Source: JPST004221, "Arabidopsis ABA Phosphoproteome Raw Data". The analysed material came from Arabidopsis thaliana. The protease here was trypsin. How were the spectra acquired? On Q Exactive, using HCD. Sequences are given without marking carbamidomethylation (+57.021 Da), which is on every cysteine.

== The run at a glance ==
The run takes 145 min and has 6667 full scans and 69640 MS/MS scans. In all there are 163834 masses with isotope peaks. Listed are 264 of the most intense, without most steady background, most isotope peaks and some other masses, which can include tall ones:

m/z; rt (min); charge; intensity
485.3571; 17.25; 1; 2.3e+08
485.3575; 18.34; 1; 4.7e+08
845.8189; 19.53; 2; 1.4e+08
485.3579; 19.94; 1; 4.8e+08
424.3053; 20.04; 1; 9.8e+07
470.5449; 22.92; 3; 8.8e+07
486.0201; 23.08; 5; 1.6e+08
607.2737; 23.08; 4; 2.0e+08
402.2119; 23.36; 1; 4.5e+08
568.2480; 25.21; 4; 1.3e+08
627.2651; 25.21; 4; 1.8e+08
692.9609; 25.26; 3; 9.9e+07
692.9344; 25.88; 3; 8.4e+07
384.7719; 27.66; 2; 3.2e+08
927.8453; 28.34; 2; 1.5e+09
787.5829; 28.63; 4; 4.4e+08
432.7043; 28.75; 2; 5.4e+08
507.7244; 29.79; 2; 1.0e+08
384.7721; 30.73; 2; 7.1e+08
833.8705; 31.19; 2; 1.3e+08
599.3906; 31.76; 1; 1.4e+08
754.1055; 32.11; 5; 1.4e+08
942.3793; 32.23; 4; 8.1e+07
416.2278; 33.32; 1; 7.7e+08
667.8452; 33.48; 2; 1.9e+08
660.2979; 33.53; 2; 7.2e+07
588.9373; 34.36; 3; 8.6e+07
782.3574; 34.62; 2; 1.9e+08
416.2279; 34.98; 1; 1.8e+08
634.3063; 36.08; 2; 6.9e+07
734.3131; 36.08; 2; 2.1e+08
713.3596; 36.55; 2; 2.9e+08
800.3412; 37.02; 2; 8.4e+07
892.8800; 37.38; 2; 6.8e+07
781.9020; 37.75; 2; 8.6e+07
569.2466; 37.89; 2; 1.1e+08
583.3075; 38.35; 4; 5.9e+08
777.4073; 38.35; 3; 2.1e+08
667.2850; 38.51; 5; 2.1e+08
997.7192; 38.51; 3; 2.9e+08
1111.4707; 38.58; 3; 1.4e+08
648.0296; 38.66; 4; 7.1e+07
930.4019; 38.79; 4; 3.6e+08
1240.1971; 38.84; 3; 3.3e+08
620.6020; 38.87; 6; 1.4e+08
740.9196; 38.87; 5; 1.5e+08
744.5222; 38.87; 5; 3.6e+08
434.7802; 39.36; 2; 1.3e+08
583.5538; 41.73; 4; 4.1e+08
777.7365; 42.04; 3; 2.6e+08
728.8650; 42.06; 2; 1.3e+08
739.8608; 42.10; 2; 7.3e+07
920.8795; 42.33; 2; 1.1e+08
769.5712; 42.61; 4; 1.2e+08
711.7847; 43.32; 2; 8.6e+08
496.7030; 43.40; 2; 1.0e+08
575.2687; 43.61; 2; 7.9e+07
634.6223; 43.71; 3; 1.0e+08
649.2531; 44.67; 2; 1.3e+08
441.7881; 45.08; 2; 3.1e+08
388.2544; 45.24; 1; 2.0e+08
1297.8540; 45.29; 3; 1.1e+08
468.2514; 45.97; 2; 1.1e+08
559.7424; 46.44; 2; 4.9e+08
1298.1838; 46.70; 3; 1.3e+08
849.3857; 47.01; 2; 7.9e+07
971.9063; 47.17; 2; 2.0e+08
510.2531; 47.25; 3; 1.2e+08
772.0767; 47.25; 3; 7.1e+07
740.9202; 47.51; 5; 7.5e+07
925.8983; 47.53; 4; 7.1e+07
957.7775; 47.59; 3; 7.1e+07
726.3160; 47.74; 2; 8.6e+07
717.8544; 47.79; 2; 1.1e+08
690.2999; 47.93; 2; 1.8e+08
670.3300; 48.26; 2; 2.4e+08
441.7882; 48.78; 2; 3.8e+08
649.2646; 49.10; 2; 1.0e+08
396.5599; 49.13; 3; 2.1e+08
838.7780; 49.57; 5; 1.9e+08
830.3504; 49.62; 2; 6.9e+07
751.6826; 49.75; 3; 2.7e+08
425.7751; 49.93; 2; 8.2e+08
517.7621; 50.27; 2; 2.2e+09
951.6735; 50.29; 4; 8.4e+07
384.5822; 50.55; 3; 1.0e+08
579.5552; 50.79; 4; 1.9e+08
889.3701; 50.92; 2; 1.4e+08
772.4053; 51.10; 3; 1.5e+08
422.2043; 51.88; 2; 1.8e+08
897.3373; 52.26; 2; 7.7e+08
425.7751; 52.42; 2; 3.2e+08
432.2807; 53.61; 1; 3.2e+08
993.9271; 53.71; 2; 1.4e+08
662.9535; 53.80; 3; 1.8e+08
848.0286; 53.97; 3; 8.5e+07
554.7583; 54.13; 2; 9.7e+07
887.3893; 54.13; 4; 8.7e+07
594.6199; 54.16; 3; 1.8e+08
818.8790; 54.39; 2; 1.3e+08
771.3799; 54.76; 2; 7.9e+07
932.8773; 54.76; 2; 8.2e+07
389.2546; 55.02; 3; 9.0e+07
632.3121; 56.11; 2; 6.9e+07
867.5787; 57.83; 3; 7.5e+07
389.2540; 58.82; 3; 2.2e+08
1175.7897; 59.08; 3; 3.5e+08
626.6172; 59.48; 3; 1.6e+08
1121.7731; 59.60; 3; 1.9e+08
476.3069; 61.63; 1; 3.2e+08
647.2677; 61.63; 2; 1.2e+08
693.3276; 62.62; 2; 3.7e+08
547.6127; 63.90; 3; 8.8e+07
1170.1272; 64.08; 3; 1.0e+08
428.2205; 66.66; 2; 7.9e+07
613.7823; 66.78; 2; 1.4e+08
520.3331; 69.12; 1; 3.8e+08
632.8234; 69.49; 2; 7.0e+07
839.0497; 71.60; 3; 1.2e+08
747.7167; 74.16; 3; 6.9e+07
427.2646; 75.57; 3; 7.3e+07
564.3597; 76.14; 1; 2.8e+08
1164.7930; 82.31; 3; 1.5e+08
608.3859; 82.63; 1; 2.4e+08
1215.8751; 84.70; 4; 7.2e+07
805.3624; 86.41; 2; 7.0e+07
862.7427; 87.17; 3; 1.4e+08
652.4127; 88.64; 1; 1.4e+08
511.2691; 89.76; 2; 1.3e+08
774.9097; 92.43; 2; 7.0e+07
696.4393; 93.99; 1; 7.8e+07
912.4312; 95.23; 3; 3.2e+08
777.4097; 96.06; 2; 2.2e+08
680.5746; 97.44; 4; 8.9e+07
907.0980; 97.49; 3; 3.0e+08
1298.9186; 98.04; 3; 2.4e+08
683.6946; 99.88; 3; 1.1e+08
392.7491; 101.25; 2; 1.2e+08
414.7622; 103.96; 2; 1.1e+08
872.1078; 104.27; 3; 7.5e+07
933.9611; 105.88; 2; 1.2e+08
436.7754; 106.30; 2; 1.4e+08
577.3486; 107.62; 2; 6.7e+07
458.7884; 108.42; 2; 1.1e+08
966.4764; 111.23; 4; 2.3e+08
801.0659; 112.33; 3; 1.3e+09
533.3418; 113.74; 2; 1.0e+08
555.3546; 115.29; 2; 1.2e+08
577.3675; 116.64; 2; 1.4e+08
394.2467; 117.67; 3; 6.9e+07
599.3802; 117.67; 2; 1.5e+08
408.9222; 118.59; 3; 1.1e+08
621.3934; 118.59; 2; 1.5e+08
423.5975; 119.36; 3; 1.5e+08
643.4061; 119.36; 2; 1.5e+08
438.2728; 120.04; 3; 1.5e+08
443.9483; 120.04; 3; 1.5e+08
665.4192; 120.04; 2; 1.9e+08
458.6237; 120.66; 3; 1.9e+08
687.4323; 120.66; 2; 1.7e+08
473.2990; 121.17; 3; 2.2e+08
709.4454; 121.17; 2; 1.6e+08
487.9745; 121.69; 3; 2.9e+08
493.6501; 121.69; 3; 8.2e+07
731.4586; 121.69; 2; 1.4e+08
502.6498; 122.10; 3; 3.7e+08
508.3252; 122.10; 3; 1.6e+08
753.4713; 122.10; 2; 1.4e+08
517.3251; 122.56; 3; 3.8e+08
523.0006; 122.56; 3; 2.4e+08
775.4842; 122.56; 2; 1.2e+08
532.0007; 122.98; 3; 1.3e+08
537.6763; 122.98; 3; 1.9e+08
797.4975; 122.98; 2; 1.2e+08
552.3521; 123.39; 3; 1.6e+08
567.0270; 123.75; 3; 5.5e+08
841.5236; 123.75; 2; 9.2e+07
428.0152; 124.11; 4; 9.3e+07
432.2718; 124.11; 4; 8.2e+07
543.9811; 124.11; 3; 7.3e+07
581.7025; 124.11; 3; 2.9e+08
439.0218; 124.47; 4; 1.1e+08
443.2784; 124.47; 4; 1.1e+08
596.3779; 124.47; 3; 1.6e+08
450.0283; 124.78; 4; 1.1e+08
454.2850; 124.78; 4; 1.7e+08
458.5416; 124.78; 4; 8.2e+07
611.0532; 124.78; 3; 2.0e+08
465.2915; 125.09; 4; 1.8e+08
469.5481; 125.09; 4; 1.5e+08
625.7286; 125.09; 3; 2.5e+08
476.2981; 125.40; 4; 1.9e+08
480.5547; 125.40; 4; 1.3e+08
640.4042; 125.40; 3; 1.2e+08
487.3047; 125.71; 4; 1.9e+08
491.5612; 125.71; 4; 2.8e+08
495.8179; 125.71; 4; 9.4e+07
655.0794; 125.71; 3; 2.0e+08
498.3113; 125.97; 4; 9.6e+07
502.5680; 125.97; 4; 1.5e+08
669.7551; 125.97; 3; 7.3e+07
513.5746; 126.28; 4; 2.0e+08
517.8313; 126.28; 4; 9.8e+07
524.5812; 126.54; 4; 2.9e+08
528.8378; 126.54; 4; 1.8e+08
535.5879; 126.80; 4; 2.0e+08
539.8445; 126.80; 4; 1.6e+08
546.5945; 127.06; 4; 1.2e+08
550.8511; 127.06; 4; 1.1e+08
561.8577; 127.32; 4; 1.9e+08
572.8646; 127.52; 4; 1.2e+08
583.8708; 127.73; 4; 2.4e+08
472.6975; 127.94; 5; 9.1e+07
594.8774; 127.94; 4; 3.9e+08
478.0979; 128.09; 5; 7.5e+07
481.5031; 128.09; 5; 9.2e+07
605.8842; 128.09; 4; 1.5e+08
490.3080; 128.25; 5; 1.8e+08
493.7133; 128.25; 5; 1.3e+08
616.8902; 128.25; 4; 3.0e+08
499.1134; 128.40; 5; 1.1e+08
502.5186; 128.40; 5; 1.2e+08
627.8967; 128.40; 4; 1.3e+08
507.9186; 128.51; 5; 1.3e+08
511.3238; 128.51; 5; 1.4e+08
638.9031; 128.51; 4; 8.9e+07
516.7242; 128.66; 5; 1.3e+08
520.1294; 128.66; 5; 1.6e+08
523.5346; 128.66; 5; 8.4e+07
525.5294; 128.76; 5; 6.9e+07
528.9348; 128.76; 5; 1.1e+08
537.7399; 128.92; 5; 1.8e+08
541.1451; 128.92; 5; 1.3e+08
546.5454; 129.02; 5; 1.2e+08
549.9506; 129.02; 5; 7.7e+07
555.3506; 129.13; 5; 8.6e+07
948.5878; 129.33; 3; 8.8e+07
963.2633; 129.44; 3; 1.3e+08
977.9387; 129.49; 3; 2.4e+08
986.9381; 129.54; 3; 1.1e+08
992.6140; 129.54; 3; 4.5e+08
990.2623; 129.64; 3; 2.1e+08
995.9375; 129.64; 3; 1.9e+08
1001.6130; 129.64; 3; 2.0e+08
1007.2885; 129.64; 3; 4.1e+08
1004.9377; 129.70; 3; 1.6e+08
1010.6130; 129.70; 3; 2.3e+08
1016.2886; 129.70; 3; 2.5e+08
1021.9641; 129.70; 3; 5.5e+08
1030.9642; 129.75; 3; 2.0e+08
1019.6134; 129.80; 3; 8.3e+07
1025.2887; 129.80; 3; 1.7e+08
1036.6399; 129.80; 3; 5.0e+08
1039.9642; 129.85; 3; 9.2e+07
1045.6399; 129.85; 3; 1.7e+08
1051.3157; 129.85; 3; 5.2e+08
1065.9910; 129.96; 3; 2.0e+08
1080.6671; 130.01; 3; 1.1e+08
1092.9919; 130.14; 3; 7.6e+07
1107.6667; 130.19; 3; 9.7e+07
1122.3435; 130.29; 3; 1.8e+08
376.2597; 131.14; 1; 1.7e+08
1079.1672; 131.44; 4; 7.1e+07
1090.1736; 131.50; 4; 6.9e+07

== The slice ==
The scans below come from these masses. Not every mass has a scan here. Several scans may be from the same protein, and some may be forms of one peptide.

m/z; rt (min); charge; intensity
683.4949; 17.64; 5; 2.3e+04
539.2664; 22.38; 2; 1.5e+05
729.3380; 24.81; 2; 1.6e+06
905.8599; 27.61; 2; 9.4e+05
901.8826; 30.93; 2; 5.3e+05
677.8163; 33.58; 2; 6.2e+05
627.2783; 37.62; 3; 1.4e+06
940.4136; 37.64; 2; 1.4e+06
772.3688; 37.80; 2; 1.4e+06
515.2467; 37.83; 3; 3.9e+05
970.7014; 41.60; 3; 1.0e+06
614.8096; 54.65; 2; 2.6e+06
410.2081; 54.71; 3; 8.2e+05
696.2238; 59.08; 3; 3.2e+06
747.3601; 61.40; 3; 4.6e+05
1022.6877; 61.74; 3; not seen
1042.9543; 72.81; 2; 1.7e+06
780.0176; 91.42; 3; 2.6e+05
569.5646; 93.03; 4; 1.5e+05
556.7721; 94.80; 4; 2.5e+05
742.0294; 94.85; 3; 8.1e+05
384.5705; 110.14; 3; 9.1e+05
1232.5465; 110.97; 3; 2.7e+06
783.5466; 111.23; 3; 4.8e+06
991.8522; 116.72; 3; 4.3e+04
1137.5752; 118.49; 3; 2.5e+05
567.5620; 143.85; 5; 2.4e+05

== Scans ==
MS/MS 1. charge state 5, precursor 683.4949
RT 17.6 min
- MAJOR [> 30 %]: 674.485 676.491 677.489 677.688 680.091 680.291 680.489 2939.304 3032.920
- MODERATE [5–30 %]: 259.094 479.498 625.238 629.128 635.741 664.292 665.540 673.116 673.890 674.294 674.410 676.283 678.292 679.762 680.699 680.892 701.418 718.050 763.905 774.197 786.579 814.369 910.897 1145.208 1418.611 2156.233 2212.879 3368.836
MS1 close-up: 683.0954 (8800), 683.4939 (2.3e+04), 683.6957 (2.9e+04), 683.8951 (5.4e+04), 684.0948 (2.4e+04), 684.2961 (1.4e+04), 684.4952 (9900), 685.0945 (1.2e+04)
Assigned peaks: no assignments
Putative peptide: unknown

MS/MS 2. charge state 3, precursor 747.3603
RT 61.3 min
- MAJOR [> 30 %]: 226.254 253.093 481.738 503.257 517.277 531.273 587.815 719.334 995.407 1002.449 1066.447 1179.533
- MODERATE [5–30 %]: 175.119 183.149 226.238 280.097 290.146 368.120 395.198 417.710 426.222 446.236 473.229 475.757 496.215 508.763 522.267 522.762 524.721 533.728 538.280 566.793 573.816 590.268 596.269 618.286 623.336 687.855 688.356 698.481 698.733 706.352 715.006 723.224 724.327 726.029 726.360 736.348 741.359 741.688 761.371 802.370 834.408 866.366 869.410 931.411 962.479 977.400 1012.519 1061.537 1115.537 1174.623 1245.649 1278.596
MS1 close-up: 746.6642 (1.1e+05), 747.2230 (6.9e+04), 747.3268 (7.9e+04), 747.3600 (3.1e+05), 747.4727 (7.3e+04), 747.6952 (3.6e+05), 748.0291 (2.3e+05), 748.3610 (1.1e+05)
Assigned peaks: 175.119 = y1, 253.093 = b2, 290.146 = y2, 368.120 = b3, 417.710 = b7(2+), 446.236 = y4, 473.229 = b8-17(2+), 481.738 = b8(2+), 496.215 = b4, 503.257 = y5, 522.267 = b9-18(2+), 522.762 = b9-17(2+), 524.721 = y10-18(2+), 531.273 = b9(2+), 533.728 = y10(2+), 587.815 = b10(2+), 590.268 = y11(2+), 618.286 = y6, 623.336 = b11(2+), 687.855 = b12(2+), 688.356 = b12(2+) 13C, 706.352 = b6, 719.334 = y7, 726.029 = precursor-64(3+), 726.360 = precursor-64(3+) 13C, 741.359 = precursor-18(3+), 741.688 = precursor-17(3+), 761.371 = b13(2+), 802.370 = y8-64, 834.408 = b7, 866.366 = y8, 869.410 = b15(2+), 931.411 = y9-64, 962.479 = b8, 977.400 = y9-18, 995.407 = y9, 1002.449 = y10-64, 1061.537 = b9, 1066.447 = y10, 1115.537 = y11-64, 1174.623 = b10, 1179.533 = y11, 1245.649 = b11, 1278.596 = y12
Putative peptide: DHDKPIQQVIAEM[+15.9949]TDGGVDR
Probability: 99%

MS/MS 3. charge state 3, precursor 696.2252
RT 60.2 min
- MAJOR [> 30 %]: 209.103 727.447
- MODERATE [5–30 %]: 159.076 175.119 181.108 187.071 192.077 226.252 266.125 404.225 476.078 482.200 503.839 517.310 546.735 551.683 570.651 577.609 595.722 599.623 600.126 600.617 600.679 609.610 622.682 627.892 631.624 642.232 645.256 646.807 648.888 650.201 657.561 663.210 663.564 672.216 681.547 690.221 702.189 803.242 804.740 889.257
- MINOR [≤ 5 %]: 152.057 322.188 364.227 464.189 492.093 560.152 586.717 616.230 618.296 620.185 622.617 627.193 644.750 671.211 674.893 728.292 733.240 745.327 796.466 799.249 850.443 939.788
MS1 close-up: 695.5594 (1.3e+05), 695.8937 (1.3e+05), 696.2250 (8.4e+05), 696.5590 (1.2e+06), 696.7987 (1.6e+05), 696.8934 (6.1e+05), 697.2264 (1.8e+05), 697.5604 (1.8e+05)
Assigned peaks: no assignments
Putative peptide: none found

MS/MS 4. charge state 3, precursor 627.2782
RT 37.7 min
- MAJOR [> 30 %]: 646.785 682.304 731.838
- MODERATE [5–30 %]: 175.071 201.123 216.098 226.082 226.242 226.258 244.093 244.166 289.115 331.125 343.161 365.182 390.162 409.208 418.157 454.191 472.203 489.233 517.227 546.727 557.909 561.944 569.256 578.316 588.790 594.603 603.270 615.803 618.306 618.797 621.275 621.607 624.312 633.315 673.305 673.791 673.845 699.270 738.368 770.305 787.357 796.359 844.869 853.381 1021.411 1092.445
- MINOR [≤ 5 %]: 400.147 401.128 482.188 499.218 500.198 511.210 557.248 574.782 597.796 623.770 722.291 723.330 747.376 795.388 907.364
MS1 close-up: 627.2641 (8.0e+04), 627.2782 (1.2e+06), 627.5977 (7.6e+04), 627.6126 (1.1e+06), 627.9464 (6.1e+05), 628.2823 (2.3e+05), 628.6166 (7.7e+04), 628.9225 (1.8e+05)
Assigned peaks: 175.071 = b2, 201.123 = internal SL, 216.098 = internal NE-28, 226.082 = internal NE-18, 244.093 = internal NE, 244.166 = y2, 289.115 = b3, 331.125 = internal SNE, 343.161 = internal NEV, 390.162 = a4, 400.147 = b4-18, 401.128 = b4-17, 418.157 = b4, 454.191 = y8(2+), 489.233 = a5, 499.218 = b5-18, 500.198 = b5-17, 511.210 = y9(2+), 517.227 = b5, 546.727 = y10(2+), 569.256 = y16(3+), 597.796 = y12-98(2+), 603.270 = y11(2+), 621.275 = precursor-18(3+), 621.607 = precursor-17(3+), 633.315 = y13-98(2+), 646.785 = y12(2+), 673.305 = y13-18(2+), 673.791 = y13-17(2+), 682.304 = y13(2+), 699.270 = y6, 723.330 = y14-17(2+), 731.838 = y14(2+), 747.376 = y15-98(2+), 770.305 = y7, 787.357 = y15-18(2+), 796.359 = y15(2+), 844.869 = y16-17(2+), 853.381 = y16(2+), 907.364 = y8, 1021.411 = y9, 1092.445 = y10
Putative peptide: SSNEVASLANHASNSS[+79.9663]PK
Probability: 65%
Runners-up: SSNEVASLANHASNS[+79.9663]SPK (15%); SSNEVASLANHAS[+79.9663]NSSPK (15%)
Localization is not certain.

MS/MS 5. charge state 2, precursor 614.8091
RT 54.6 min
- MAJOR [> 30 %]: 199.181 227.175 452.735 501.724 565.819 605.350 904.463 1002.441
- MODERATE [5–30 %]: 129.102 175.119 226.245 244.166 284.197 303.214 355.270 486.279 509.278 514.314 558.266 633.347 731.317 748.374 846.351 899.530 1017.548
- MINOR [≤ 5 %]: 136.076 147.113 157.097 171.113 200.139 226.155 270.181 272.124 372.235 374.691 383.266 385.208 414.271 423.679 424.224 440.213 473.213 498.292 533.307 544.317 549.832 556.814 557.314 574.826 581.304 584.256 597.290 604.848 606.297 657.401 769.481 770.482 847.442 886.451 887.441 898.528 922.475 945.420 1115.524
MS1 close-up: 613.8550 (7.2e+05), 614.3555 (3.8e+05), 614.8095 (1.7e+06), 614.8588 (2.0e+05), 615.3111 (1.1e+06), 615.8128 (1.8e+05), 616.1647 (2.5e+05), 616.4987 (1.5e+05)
Assigned peaks: 129.102 = internal GV-28, 157.097 = internal GV, 171.113 = internal IG, 175.119 = y1, 199.181 = a2, 227.175 = b2, 270.181 = internal IGV, 272.124 = internal GVD, 284.197 = b3, 303.214 = y2, 355.270 = a4, 372.235 = y3-98, 374.691 = y6-98(2+), 383.266 = b4, 385.208 = internal IGVD, 423.679 = y6(2+), 424.224 = y7-98(2+), 452.735 = y8-98(2+), 473.213 = y7(2+), 486.279 = y4-98, 498.292 = b5, 501.724 = y8(2+), 509.278 = y9-98(2+), 558.266 = y9(2+), 565.819 = precursor-98(2+), 584.256 = y4, 606.297 = precursor-17(2+), 633.347 = y5-98, 731.317 = y5, 748.374 = y6-98, 846.351 = y6, 847.442 = y7-98, 904.463 = y8-98, 945.420 = y7, 1002.441 = y8, 1017.548 = y9-98, 1115.524 = y9
Putative peptide: IIGVDFNS[+79.9663]KR
Probability: 99%

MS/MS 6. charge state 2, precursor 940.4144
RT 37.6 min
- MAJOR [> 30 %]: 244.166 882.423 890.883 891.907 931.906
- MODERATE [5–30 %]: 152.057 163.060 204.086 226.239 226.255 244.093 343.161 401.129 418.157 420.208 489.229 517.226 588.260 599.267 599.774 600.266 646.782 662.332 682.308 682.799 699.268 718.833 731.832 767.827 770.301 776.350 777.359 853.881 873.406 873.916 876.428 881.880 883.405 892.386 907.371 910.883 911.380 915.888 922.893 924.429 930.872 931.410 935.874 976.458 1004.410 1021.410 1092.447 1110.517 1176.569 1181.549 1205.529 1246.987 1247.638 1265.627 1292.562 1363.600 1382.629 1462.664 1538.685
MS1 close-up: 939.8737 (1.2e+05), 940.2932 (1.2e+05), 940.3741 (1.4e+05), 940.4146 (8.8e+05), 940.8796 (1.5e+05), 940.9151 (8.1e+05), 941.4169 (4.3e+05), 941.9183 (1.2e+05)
Assigned peaks: 244.093 = internal NE, 244.166 = y2, 343.161 = internal NEV, 401.129 = b4-17, 418.157 = b4, 489.229 = a5, 517.226 = b5, 588.260 = b6, 646.782 = y12(2+), 682.308 = y13(2+), 699.268 = y6, 731.832 = y14(2+), 770.301 = y7, 907.371 = y8, 931.410 = precursor-18(2+), 931.906 = precursor-17(2+), 1021.410 = y9, 1092.447 = y10, 1110.517 = b11, 1181.549 = b12, 1205.529 = y11, 1265.627 = y13-98, 1292.562 = y12, 1363.600 = y13, 1382.629 = b14, 1462.664 = y14, 1538.685 = b16-98
Putative peptide: SSNEVASLANHASNSS[+79.9663]PK
Probability: 95%

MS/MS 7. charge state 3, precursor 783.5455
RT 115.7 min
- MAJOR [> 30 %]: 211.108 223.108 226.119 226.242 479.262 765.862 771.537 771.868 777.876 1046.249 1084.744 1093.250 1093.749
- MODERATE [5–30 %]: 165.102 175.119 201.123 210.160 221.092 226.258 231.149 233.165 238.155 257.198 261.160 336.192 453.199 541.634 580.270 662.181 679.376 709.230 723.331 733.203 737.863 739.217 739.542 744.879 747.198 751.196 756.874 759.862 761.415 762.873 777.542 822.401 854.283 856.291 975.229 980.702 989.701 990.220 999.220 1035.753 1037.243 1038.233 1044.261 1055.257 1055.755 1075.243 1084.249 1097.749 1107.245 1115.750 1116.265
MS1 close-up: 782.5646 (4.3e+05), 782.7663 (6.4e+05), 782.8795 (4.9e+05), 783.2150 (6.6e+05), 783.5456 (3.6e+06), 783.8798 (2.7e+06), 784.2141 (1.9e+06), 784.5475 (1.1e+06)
Assigned peaks: no assignments
Putative peptide: unknown

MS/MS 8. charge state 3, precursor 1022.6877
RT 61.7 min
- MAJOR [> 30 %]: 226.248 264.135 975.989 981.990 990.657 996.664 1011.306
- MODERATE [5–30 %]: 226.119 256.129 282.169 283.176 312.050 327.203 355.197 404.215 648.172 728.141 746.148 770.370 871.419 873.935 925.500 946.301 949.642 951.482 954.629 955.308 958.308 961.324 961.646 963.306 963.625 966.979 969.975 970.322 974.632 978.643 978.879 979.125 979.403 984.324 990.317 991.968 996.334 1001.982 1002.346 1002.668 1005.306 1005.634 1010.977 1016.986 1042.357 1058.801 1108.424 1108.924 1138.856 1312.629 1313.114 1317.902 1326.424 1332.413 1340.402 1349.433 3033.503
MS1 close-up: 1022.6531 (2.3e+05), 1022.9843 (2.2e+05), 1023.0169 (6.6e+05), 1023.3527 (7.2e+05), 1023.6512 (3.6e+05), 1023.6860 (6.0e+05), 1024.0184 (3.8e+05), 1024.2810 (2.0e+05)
Assigned peaks: no assignments
Putative peptide: unknown

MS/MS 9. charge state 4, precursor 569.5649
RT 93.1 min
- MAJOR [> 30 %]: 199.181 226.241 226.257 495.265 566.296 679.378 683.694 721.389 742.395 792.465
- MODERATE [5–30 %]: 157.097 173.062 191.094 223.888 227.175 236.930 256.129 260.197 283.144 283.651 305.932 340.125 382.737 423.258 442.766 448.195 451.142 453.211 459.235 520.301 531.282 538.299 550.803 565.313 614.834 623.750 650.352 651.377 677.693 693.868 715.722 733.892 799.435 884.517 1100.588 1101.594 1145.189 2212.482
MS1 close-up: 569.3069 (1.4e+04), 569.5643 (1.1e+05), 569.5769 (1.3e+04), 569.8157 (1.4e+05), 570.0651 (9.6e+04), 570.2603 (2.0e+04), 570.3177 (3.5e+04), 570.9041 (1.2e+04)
Assigned peaks: 199.181 = a2, 227.175 = b2, 256.129 = internal PSA, 260.197 = y2, 283.651 = b5(2+), 340.125 = internal DSH, 423.258 = y3, 442.766 = y7(2+), 453.211 = internal LDSH, 495.265 = y14(3+), 538.299 = a5, 550.803 = y9(2+), 565.313 = precursor-17(4+), 566.296 = b5, 614.834 = y11(2+), 650.352 = y12(2+), 679.378 = b6, 683.694 = y19(3+), 693.868 = y13(2+), 721.389 = y20(3+), 742.395 = y14(2+), 792.465 = b7, 884.517 = y7
Putative peptide: LLDSHLIPSAGASESKVFYLK
Probability: 99%

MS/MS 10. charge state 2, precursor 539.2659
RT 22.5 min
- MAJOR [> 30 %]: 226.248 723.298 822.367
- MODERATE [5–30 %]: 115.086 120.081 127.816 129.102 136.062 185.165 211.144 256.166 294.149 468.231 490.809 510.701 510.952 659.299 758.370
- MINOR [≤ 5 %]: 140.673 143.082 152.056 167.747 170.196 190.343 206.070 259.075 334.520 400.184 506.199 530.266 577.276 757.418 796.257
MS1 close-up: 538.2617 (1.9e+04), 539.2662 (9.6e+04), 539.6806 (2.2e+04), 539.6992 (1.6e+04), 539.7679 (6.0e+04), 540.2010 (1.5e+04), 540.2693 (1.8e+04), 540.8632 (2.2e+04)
Assigned peaks: no assignments
Putative peptide: unidentified

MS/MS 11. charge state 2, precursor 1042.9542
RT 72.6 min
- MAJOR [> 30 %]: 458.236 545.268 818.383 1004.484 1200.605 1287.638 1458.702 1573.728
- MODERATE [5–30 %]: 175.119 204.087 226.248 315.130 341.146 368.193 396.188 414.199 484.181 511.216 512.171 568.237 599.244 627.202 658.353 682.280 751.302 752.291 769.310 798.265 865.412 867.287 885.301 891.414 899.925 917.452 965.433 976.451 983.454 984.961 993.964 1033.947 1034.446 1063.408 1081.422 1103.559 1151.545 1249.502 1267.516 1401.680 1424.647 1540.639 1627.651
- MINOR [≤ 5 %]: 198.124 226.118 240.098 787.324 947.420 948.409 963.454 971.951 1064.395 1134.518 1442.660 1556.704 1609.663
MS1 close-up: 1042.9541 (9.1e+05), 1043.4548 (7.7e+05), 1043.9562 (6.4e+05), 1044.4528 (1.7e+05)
Assigned peaks: 175.119 = y1, 315.130 = b4-98, 414.199 = b5-98, 458.236 = y4, 484.181 = a5, 512.171 = b5, 545.268 = y5, 627.202 = b6, 658.353 = y6, 787.324 = b9-98, 798.265 = b8, 818.383 = y7, 865.412 = y17(2+), 867.287 = b9-18, 885.301 = b9, 899.925 = y18-98(2+), 917.452 = y8, 993.964 = precursor-98(2+), 1004.484 = y9, 1033.947 = precursor-18(2+), 1034.446 = precursor-17(2+), 1063.408 = b11-18, 1064.395 = b11-17, 1081.422 = b11, 1103.559 = y10, 1200.605 = y11, 1249.502 = b13-18, 1267.516 = b13, 1287.638 = y12, 1401.680 = y13, 1442.660 = b15-98, 1458.702 = y14, 1540.639 = b15, 1556.704 = y15-17, 1573.728 = y15, 1609.663 = b16-18
Putative peptide: STS[+79.9663]GVDGNSPVSVCISPGER
Probability: 85%
Runners-up: S[+79.9663]TSGVDGNSPVSVCISPGER (5%); ST[+79.9663]SGVDGNSPVSVCISPGER (5%)
Localization is not certain.

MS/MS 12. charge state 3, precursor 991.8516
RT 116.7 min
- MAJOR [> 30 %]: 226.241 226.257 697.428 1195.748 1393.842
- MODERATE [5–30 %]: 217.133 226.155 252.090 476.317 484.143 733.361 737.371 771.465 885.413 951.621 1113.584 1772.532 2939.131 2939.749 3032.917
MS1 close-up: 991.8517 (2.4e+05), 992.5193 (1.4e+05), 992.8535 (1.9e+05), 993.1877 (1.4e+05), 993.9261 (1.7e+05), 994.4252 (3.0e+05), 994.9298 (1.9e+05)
Assigned peaks: 476.317 = y9(2+), 697.428 = y13(2+), 951.621 = y9, 1195.748 = y11, 1393.842 = y13
Putative peptide: TLPKPNSS[+79.9663]PGTDGTFPTPFPLAVITPIK
Probability: 40%
Runners-up: TLPKPNS[+79.9663]SPGTDGTFPTPFPLAVITPIK (10%); T[+79.9663]LPKPNSSPGTDGTFPTPFPLAVITPIK (5%)
Localization is not certain.

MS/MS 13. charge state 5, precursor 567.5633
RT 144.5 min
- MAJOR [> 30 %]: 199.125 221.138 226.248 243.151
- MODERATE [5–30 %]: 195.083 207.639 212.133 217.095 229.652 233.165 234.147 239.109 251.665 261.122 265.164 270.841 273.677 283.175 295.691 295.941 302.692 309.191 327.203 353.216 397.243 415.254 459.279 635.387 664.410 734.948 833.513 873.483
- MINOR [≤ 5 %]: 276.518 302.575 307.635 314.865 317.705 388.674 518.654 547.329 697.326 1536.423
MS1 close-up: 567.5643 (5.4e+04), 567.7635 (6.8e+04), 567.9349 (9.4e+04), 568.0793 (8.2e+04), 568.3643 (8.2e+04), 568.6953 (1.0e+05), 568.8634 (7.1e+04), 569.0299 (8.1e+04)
Assigned peaks: no assignments
Putative peptide: none found

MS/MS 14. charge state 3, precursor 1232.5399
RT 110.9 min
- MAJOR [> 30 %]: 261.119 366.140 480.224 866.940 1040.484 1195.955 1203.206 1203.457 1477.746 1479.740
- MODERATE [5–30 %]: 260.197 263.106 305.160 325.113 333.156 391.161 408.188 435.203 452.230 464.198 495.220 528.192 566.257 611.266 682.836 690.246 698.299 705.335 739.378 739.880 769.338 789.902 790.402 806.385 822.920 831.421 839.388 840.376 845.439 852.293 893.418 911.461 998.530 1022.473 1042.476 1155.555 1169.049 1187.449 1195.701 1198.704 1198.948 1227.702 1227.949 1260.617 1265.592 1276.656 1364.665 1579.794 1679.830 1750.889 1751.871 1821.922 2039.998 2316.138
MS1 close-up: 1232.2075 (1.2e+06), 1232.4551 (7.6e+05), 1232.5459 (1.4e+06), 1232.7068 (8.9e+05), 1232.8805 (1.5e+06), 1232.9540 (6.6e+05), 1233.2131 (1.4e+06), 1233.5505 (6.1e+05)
Assigned peaks: 261.119 = b2, 495.220 = b4, 682.836 = y11(2+), 739.378 = y12(2+), 739.880 = y12(2+) 13C, 1364.665 = y11, 1477.746 = y12
Putative peptide: YPAYSCEECDFVGHTECILREEVPSPM[+15.9949]YLK
Probability: 60%

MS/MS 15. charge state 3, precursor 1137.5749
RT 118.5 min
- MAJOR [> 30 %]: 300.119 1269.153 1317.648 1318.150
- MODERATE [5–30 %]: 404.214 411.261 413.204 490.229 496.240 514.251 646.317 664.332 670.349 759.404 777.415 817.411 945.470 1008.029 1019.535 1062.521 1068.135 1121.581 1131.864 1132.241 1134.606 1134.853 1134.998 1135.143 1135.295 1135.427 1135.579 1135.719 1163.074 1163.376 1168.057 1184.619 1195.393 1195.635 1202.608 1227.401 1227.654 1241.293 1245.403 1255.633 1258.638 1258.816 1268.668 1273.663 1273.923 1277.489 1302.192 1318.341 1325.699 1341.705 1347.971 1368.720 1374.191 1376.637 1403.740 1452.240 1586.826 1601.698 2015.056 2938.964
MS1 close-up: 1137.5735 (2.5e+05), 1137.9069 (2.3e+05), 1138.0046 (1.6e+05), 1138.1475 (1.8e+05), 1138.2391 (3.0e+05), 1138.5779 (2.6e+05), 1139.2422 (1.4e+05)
Assigned peaks: 490.229 = b5-18, 646.317 = b7-18, 664.332 = b7, 670.349 = y6, 759.404 = b8-18, 777.415 = b8, 817.411 = y7, 945.470 = y8, 1008.029 = y19(2+), 1202.608 = y11, 1268.668 = y25-98(2+), 1317.648 = y25(2+), 1318.150 = y25(2+) 13C, 1374.191 = y26(2+), 1452.240 = y28(2+), 2015.056 = y19
Putative peptide: ATATYGVLPAANVS[+79.9663]PPYALASISAVQFGPFGHR
Probability: 90%

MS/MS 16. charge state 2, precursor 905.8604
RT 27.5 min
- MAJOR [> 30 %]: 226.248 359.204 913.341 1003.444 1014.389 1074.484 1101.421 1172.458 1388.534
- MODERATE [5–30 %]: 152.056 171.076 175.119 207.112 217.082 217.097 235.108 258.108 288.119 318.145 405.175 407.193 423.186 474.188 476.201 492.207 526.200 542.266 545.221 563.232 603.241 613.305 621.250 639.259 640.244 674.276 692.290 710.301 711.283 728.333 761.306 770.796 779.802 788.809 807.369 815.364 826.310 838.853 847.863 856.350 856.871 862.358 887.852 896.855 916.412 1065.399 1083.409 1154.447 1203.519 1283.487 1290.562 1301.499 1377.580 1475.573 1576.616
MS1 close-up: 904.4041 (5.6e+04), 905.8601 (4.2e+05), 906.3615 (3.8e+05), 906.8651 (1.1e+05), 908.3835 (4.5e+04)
Assigned peaks: 175.119 = y1, 207.112 = a2, 217.082 = internal SE, 217.097 = b2-18, 235.108 = b2, 288.119 = internal SEA, 318.145 = b3-18, 359.204 = y3, 405.175 = b4-18, 423.186 = b4, 492.207 = b5-18, 526.200 = y4, 542.266 = y5-98, 613.305 = y6-98, 621.250 = b6-18, 639.259 = b6, 640.244 = y5, 692.290 = b7-18, 710.301 = b7, 711.283 = y6, 728.333 = y7-98, 779.802 = y15-18(2+), 788.809 = y15(2+), 815.364 = y8-98, 826.310 = y7, 856.871 = precursor-98(2+), 896.855 = precursor-18(2+), 913.341 = y8, 916.412 = y9-98, 1003.444 = y10-98, 1014.389 = y9, 1074.484 = y11-98, 1083.409 = y10-18, 1101.421 = y10, 1154.447 = y11-18, 1172.458 = y11, 1203.519 = y12-98, 1283.487 = y12-18, 1290.562 = y13-98, 1301.499 = y12, 1377.580 = y14-98, 1388.534 = y13, 1475.573 = y14, 1576.616 = y15
Putative peptide: FSTSSEASTSDANS[+79.9663]PSR
Probability: 98%

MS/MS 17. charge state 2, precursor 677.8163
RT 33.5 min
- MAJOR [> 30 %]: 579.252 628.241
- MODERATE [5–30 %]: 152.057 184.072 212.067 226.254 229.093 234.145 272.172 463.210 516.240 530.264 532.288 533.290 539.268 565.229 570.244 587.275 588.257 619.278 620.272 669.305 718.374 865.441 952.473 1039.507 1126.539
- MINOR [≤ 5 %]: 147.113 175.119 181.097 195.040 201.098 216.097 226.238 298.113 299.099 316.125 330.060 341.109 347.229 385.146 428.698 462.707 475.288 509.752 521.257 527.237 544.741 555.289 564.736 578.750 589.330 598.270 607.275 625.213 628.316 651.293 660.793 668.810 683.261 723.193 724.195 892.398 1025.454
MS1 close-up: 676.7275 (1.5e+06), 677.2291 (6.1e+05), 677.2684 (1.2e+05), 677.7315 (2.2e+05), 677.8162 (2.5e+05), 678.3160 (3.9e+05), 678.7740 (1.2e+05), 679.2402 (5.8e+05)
Assigned peaks: 147.113 = y1, 201.098 = a2, 212.067 = b2-17, 229.093 = b2, 234.145 = y2, 298.113 = b3-18, 299.099 = b3-17, 316.125 = b3, 347.229 = y3, 385.146 = b4-18, 475.288 = y4, 589.330 = y5, 668.810 = precursor-18(2+), 669.305 = precursor-17(2+), 718.374 = y6, 865.441 = y7, 952.473 = y8, 1039.507 = y9, 1126.539 = y10
Putative peptide: NNSSSFENQLSK
Probability: 99%

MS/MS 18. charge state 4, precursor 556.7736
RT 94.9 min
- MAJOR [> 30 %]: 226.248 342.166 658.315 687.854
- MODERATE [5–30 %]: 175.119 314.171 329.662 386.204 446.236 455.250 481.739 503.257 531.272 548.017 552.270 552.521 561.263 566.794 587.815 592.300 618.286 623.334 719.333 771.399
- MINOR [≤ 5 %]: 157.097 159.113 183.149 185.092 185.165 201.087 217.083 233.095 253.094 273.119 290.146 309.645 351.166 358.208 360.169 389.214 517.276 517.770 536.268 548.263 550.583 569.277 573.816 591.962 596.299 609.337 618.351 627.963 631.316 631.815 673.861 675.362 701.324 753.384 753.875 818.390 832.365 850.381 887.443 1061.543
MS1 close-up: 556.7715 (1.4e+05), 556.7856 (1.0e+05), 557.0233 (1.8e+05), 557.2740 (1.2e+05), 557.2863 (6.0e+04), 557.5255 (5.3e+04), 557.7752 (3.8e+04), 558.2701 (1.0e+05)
Relative to scan 2, this peptide measures about 15.99 Da lighter. Recurring here: scan 2's b11(2+), b12(2+), y1, y2, y4, y5, y6 and y7. Shifted by that mass: that scan's y8 to 850.381.
Assigned peaks: 175.119 = y1, 253.094 = b2, 273.119 = y2-17, 290.146 = y2, 309.645 = y6(2+), 314.171 = internal IAE, 351.166 = y7-18(2+), 360.169 = y7(2+), 389.214 = y3, 446.236 = y4, 481.739 = b8(2+), 503.257 = y5, 531.272 = b9(2+), 536.268 = b14(3+), 552.270 = precursor-18(4+), 552.521 = precursor-17(4+), 587.815 = b10(2+), 618.286 = y6, 623.334 = b11(2+), 687.854 = b12(2+), 701.324 = y7-18, 719.333 = y7, 832.365 = y8-18, 850.381 = y8, 1061.543 = b9
Putative peptide: DHDKPIQQVIAEMTDGGVDR
Probability: 99%

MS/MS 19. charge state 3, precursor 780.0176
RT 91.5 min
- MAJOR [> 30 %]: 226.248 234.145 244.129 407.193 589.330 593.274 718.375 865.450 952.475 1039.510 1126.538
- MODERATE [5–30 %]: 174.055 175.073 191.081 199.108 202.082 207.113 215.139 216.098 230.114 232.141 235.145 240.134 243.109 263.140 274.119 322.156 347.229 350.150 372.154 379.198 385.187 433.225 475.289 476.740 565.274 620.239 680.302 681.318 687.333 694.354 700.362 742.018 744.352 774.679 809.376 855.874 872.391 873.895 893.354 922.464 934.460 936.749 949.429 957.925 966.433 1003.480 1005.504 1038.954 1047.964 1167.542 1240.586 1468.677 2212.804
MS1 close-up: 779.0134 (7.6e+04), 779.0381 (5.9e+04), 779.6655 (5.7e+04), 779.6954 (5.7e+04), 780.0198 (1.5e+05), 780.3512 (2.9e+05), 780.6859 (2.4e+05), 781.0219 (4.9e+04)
Against scan 17, the neutral mass is about 983.41 Da heavier. Shared peaks include that scan's y3, y4, y5, y6, y7, y8, y9 and y10.
Assigned peaks: 175.073 = internal SS, 202.082 = internal NS, 234.145 = y2, 235.145 = internal VY-28, 243.109 = internal NQ, 244.129 = b3, 263.140 = internal VY, 274.119 = internal WS, 322.156 = internal YW-28, 347.229 = y3, 350.150 = internal YW, 372.154 = internal ENQ, 379.198 = a4, 407.193 = b4, 433.225 = y7(2+), 475.289 = y4, 476.740 = y8(2+), 565.274 = a5, 589.330 = y5, 593.274 = b5, 680.302 = b6, 700.362 = y6-18, 718.375 = y6, 865.450 = y7, 934.460 = y8-18, 952.475 = y8, 957.925 = y16-17(2+), 966.433 = y16(2+), 1038.954 = y17-18(2+), 1039.510 = y9, 1047.964 = y17(2+), 1126.538 = y10, 1240.586 = y11, 1468.677 = y13
Putative peptide: SGVYWSW[+3.9949]NNNSSSFENQLSK
Probability: 85%

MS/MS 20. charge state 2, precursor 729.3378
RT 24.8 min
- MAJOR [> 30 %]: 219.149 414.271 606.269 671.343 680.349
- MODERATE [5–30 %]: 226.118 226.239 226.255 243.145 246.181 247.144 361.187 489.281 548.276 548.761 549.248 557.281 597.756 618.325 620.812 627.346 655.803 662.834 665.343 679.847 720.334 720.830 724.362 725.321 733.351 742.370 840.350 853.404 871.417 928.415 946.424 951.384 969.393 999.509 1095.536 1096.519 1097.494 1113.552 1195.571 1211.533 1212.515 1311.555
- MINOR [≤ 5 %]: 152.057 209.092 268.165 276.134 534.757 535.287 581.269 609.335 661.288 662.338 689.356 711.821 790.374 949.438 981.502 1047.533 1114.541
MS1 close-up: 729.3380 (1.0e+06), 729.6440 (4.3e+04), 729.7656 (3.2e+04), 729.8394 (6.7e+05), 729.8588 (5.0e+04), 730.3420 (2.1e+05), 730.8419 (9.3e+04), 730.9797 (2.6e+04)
Assigned peaks: 219.149 = a2, 243.145 = internal NK, 246.181 = y2, 247.144 = b2, 268.165 = internal PAV, 361.187 = b3, 414.271 = y4, 489.281 = b4, 549.248 = y10(2+), 557.281 = y11-98(2+), 581.269 = y5, 606.269 = y11(2+), 618.325 = b5, 627.346 = y7-98, 655.803 = y12(2+), 680.349 = precursor-98(2+), 720.334 = precursor-18(2+), 720.830 = precursor-17(2+), 725.321 = y7, 733.351 = b6, 742.370 = y8-98, 790.374 = b7, 840.350 = y8, 871.417 = y9-98, 946.424 = b9-98, 951.384 = y9-18, 969.393 = y9, 999.509 = y10-98, 1097.494 = y10, 1113.552 = y11-98, 1211.533 = y11, 1311.555 = b12
Putative peptide: FVNKEDGSS[+79.9663]PAVK
Probability: 95%

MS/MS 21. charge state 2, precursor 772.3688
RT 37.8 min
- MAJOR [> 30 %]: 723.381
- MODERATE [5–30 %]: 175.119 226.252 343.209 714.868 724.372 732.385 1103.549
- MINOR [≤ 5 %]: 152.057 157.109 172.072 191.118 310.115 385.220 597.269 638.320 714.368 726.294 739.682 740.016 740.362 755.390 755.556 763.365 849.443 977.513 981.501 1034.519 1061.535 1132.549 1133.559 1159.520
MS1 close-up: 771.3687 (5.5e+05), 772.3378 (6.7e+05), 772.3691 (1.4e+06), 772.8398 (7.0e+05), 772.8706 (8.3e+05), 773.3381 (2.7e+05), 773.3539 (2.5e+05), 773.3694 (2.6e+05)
Assigned peaks: 157.109 = y1-18, 175.119 = y1, 343.209 = y3, 385.220 = b3, 723.381 = precursor-98(2+), 763.365 = precursor-18(2+), 849.443 = b7, 977.513 = b8, 1034.519 = b9, 1061.535 = y10-98, 1103.549 = b10-98, 1159.520 = y10
Putative peptide: RIDSTYIQGS[+79.9663]PAR
Probability: 99%

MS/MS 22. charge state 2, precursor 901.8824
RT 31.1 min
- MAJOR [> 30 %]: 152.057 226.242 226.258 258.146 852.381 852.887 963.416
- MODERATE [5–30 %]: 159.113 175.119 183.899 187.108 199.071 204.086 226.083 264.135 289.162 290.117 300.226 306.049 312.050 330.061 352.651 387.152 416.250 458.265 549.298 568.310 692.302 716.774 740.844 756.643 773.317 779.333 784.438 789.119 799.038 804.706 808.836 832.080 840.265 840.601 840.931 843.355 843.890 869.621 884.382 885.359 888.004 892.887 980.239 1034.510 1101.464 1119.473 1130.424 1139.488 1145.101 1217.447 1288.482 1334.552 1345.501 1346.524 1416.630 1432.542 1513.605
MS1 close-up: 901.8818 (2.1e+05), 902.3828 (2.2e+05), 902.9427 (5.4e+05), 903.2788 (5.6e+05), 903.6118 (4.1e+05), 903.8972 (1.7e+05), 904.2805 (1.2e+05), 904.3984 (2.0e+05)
Assigned peaks: 159.113 = a2, 175.119 = y1, 187.108 = b2, 258.146 = b3, 458.265 = b5, 568.310 = b7-18, 692.302 = y6, 716.774 = y14(2+), 773.317 = y15(2+), 779.333 = y7, 808.836 = y16(2+), 852.887 = precursor-98(2+), 892.887 = precursor-18(2+), 963.416 = y9, 1119.473 = y11-98, 1130.424 = y10, 1217.447 = y11, 1288.482 = y12, 1334.552 = y14-98, 1345.501 = y13, 1432.542 = y14, 1513.605 = b16
Putative peptide: SVALSGASS[+79.9663]PSSSSNNDR
Probability: 95%
Runners-up: SVALSGAS[+79.9663]SPSSSSNNDR (5%)
Localization is not certain.

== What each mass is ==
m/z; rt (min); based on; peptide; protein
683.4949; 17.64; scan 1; not assigned; -
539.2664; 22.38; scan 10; not assigned; -
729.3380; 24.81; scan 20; FVNKEDGSS[+79.9663]PAVK; RING-type E3 ubiquitin transferase (A0A7G2EGB7)
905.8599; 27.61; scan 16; FSTSSEASTSDANS[+79.9663]PSR; RING-type E3 ubiquitin transferase (A0A7G2EGB7)
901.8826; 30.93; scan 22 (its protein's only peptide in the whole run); SVALSGASS[+79.9663]PSSSSNNDR (site uncertain); hypothetical protein (A0A178UJH3) (rests on one peptide)
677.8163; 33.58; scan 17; NNSSSFENQLSK; PORC
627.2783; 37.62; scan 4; SSNEVASLANHASNSS[+79.9663]PK (site uncertain); Transducin family protein / WD-40 repeat family protein (F4IJ68)
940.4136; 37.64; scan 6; SSNEVASLANHASNSS[+79.9663]PK; Transducin family protein / WD-40 repeat family protein (F4IJ68)
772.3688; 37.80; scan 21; RIDSTYIQGS[+79.9663]PAR; FKBP20-2
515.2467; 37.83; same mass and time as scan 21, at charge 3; RIDSTYIQGS[+79.9663]PAR; FKBP20-2
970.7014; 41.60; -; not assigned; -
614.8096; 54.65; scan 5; IIGVDFNS[+79.9663]KR; ADH1
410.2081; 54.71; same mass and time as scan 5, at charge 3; IIGVDFNS[+79.9663]KR; ADH1
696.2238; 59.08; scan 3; not assigned; -
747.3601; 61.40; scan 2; DHDKPIQQVIAEM[+15.9949]TDGGVDR; ADH1
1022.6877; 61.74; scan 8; not assigned; -
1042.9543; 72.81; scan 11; STS[+79.9663]GVDGNSPVSVCISPGER (site uncertain); RING-type E3 ubiquitin transferase (A0A7G2EGB7)
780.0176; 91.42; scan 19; SGVYWSW[+3.9949]NNNSSSFENQLSK; PORC
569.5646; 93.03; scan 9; LLDSHLIPSAGASESKVFYLK; GRF6
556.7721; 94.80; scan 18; DHDKPIQQVIAEMTDGGVDR; ADH1
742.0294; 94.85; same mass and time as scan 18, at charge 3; DHDKPIQQVIAEMTDGGVDR; ADH1
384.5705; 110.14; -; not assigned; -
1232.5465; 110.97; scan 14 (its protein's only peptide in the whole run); YPAYSCEECDFVGHTECILREEVPSPM[+15.9949]YLK (uncertain); Phorbol-ester/DAG-type domain-containing protein (A0A178VZU2), if the peptide is right (rests on one peptide)
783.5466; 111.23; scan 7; not assigned; -
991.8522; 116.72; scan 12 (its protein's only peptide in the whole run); TLPKPNSS[+79.9663]PGTDGTFPTPFPLAVITPIK (only a guess); EMB1674, if the peptide is right (rests on one peptide)
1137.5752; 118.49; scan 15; ATATYGVLPAANVS[+79.9663]PPYALASISAVQFGPFGHR; Transducin family protein / WD-40 repeat family protein (F4IJ68)
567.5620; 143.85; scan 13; not assigned; -

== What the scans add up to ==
- Scans 2, 5 and 18: 2 peptides of Alcohol dehydrogenase class-P (ADH1, P06525). These scans cover residues 222-231 and 248-267 of its 379 residues.
- Scans 4, 6 and 15: 2 peptides of Transducin family protein / WD-40 repeat family protein (At2g46560, F4IJ68). These scans cover residues 2008-2025 and 2230-2262 of its 2513 residues.
- Scans 11, 16 and 20: 3 peptides of RING-type E3 ubiquitin transferase (AT9943_LOCUS9476, A0A7G2EGB7). These scans cover residues 960-996 and 1495-1507 of its 2238 residues.
- Scans 17 and 19: 2 peptides of Protochlorophyllide reductase C, chloroplastic (PORC, O48741). These scans cover residues 360-379 of its 401 residues.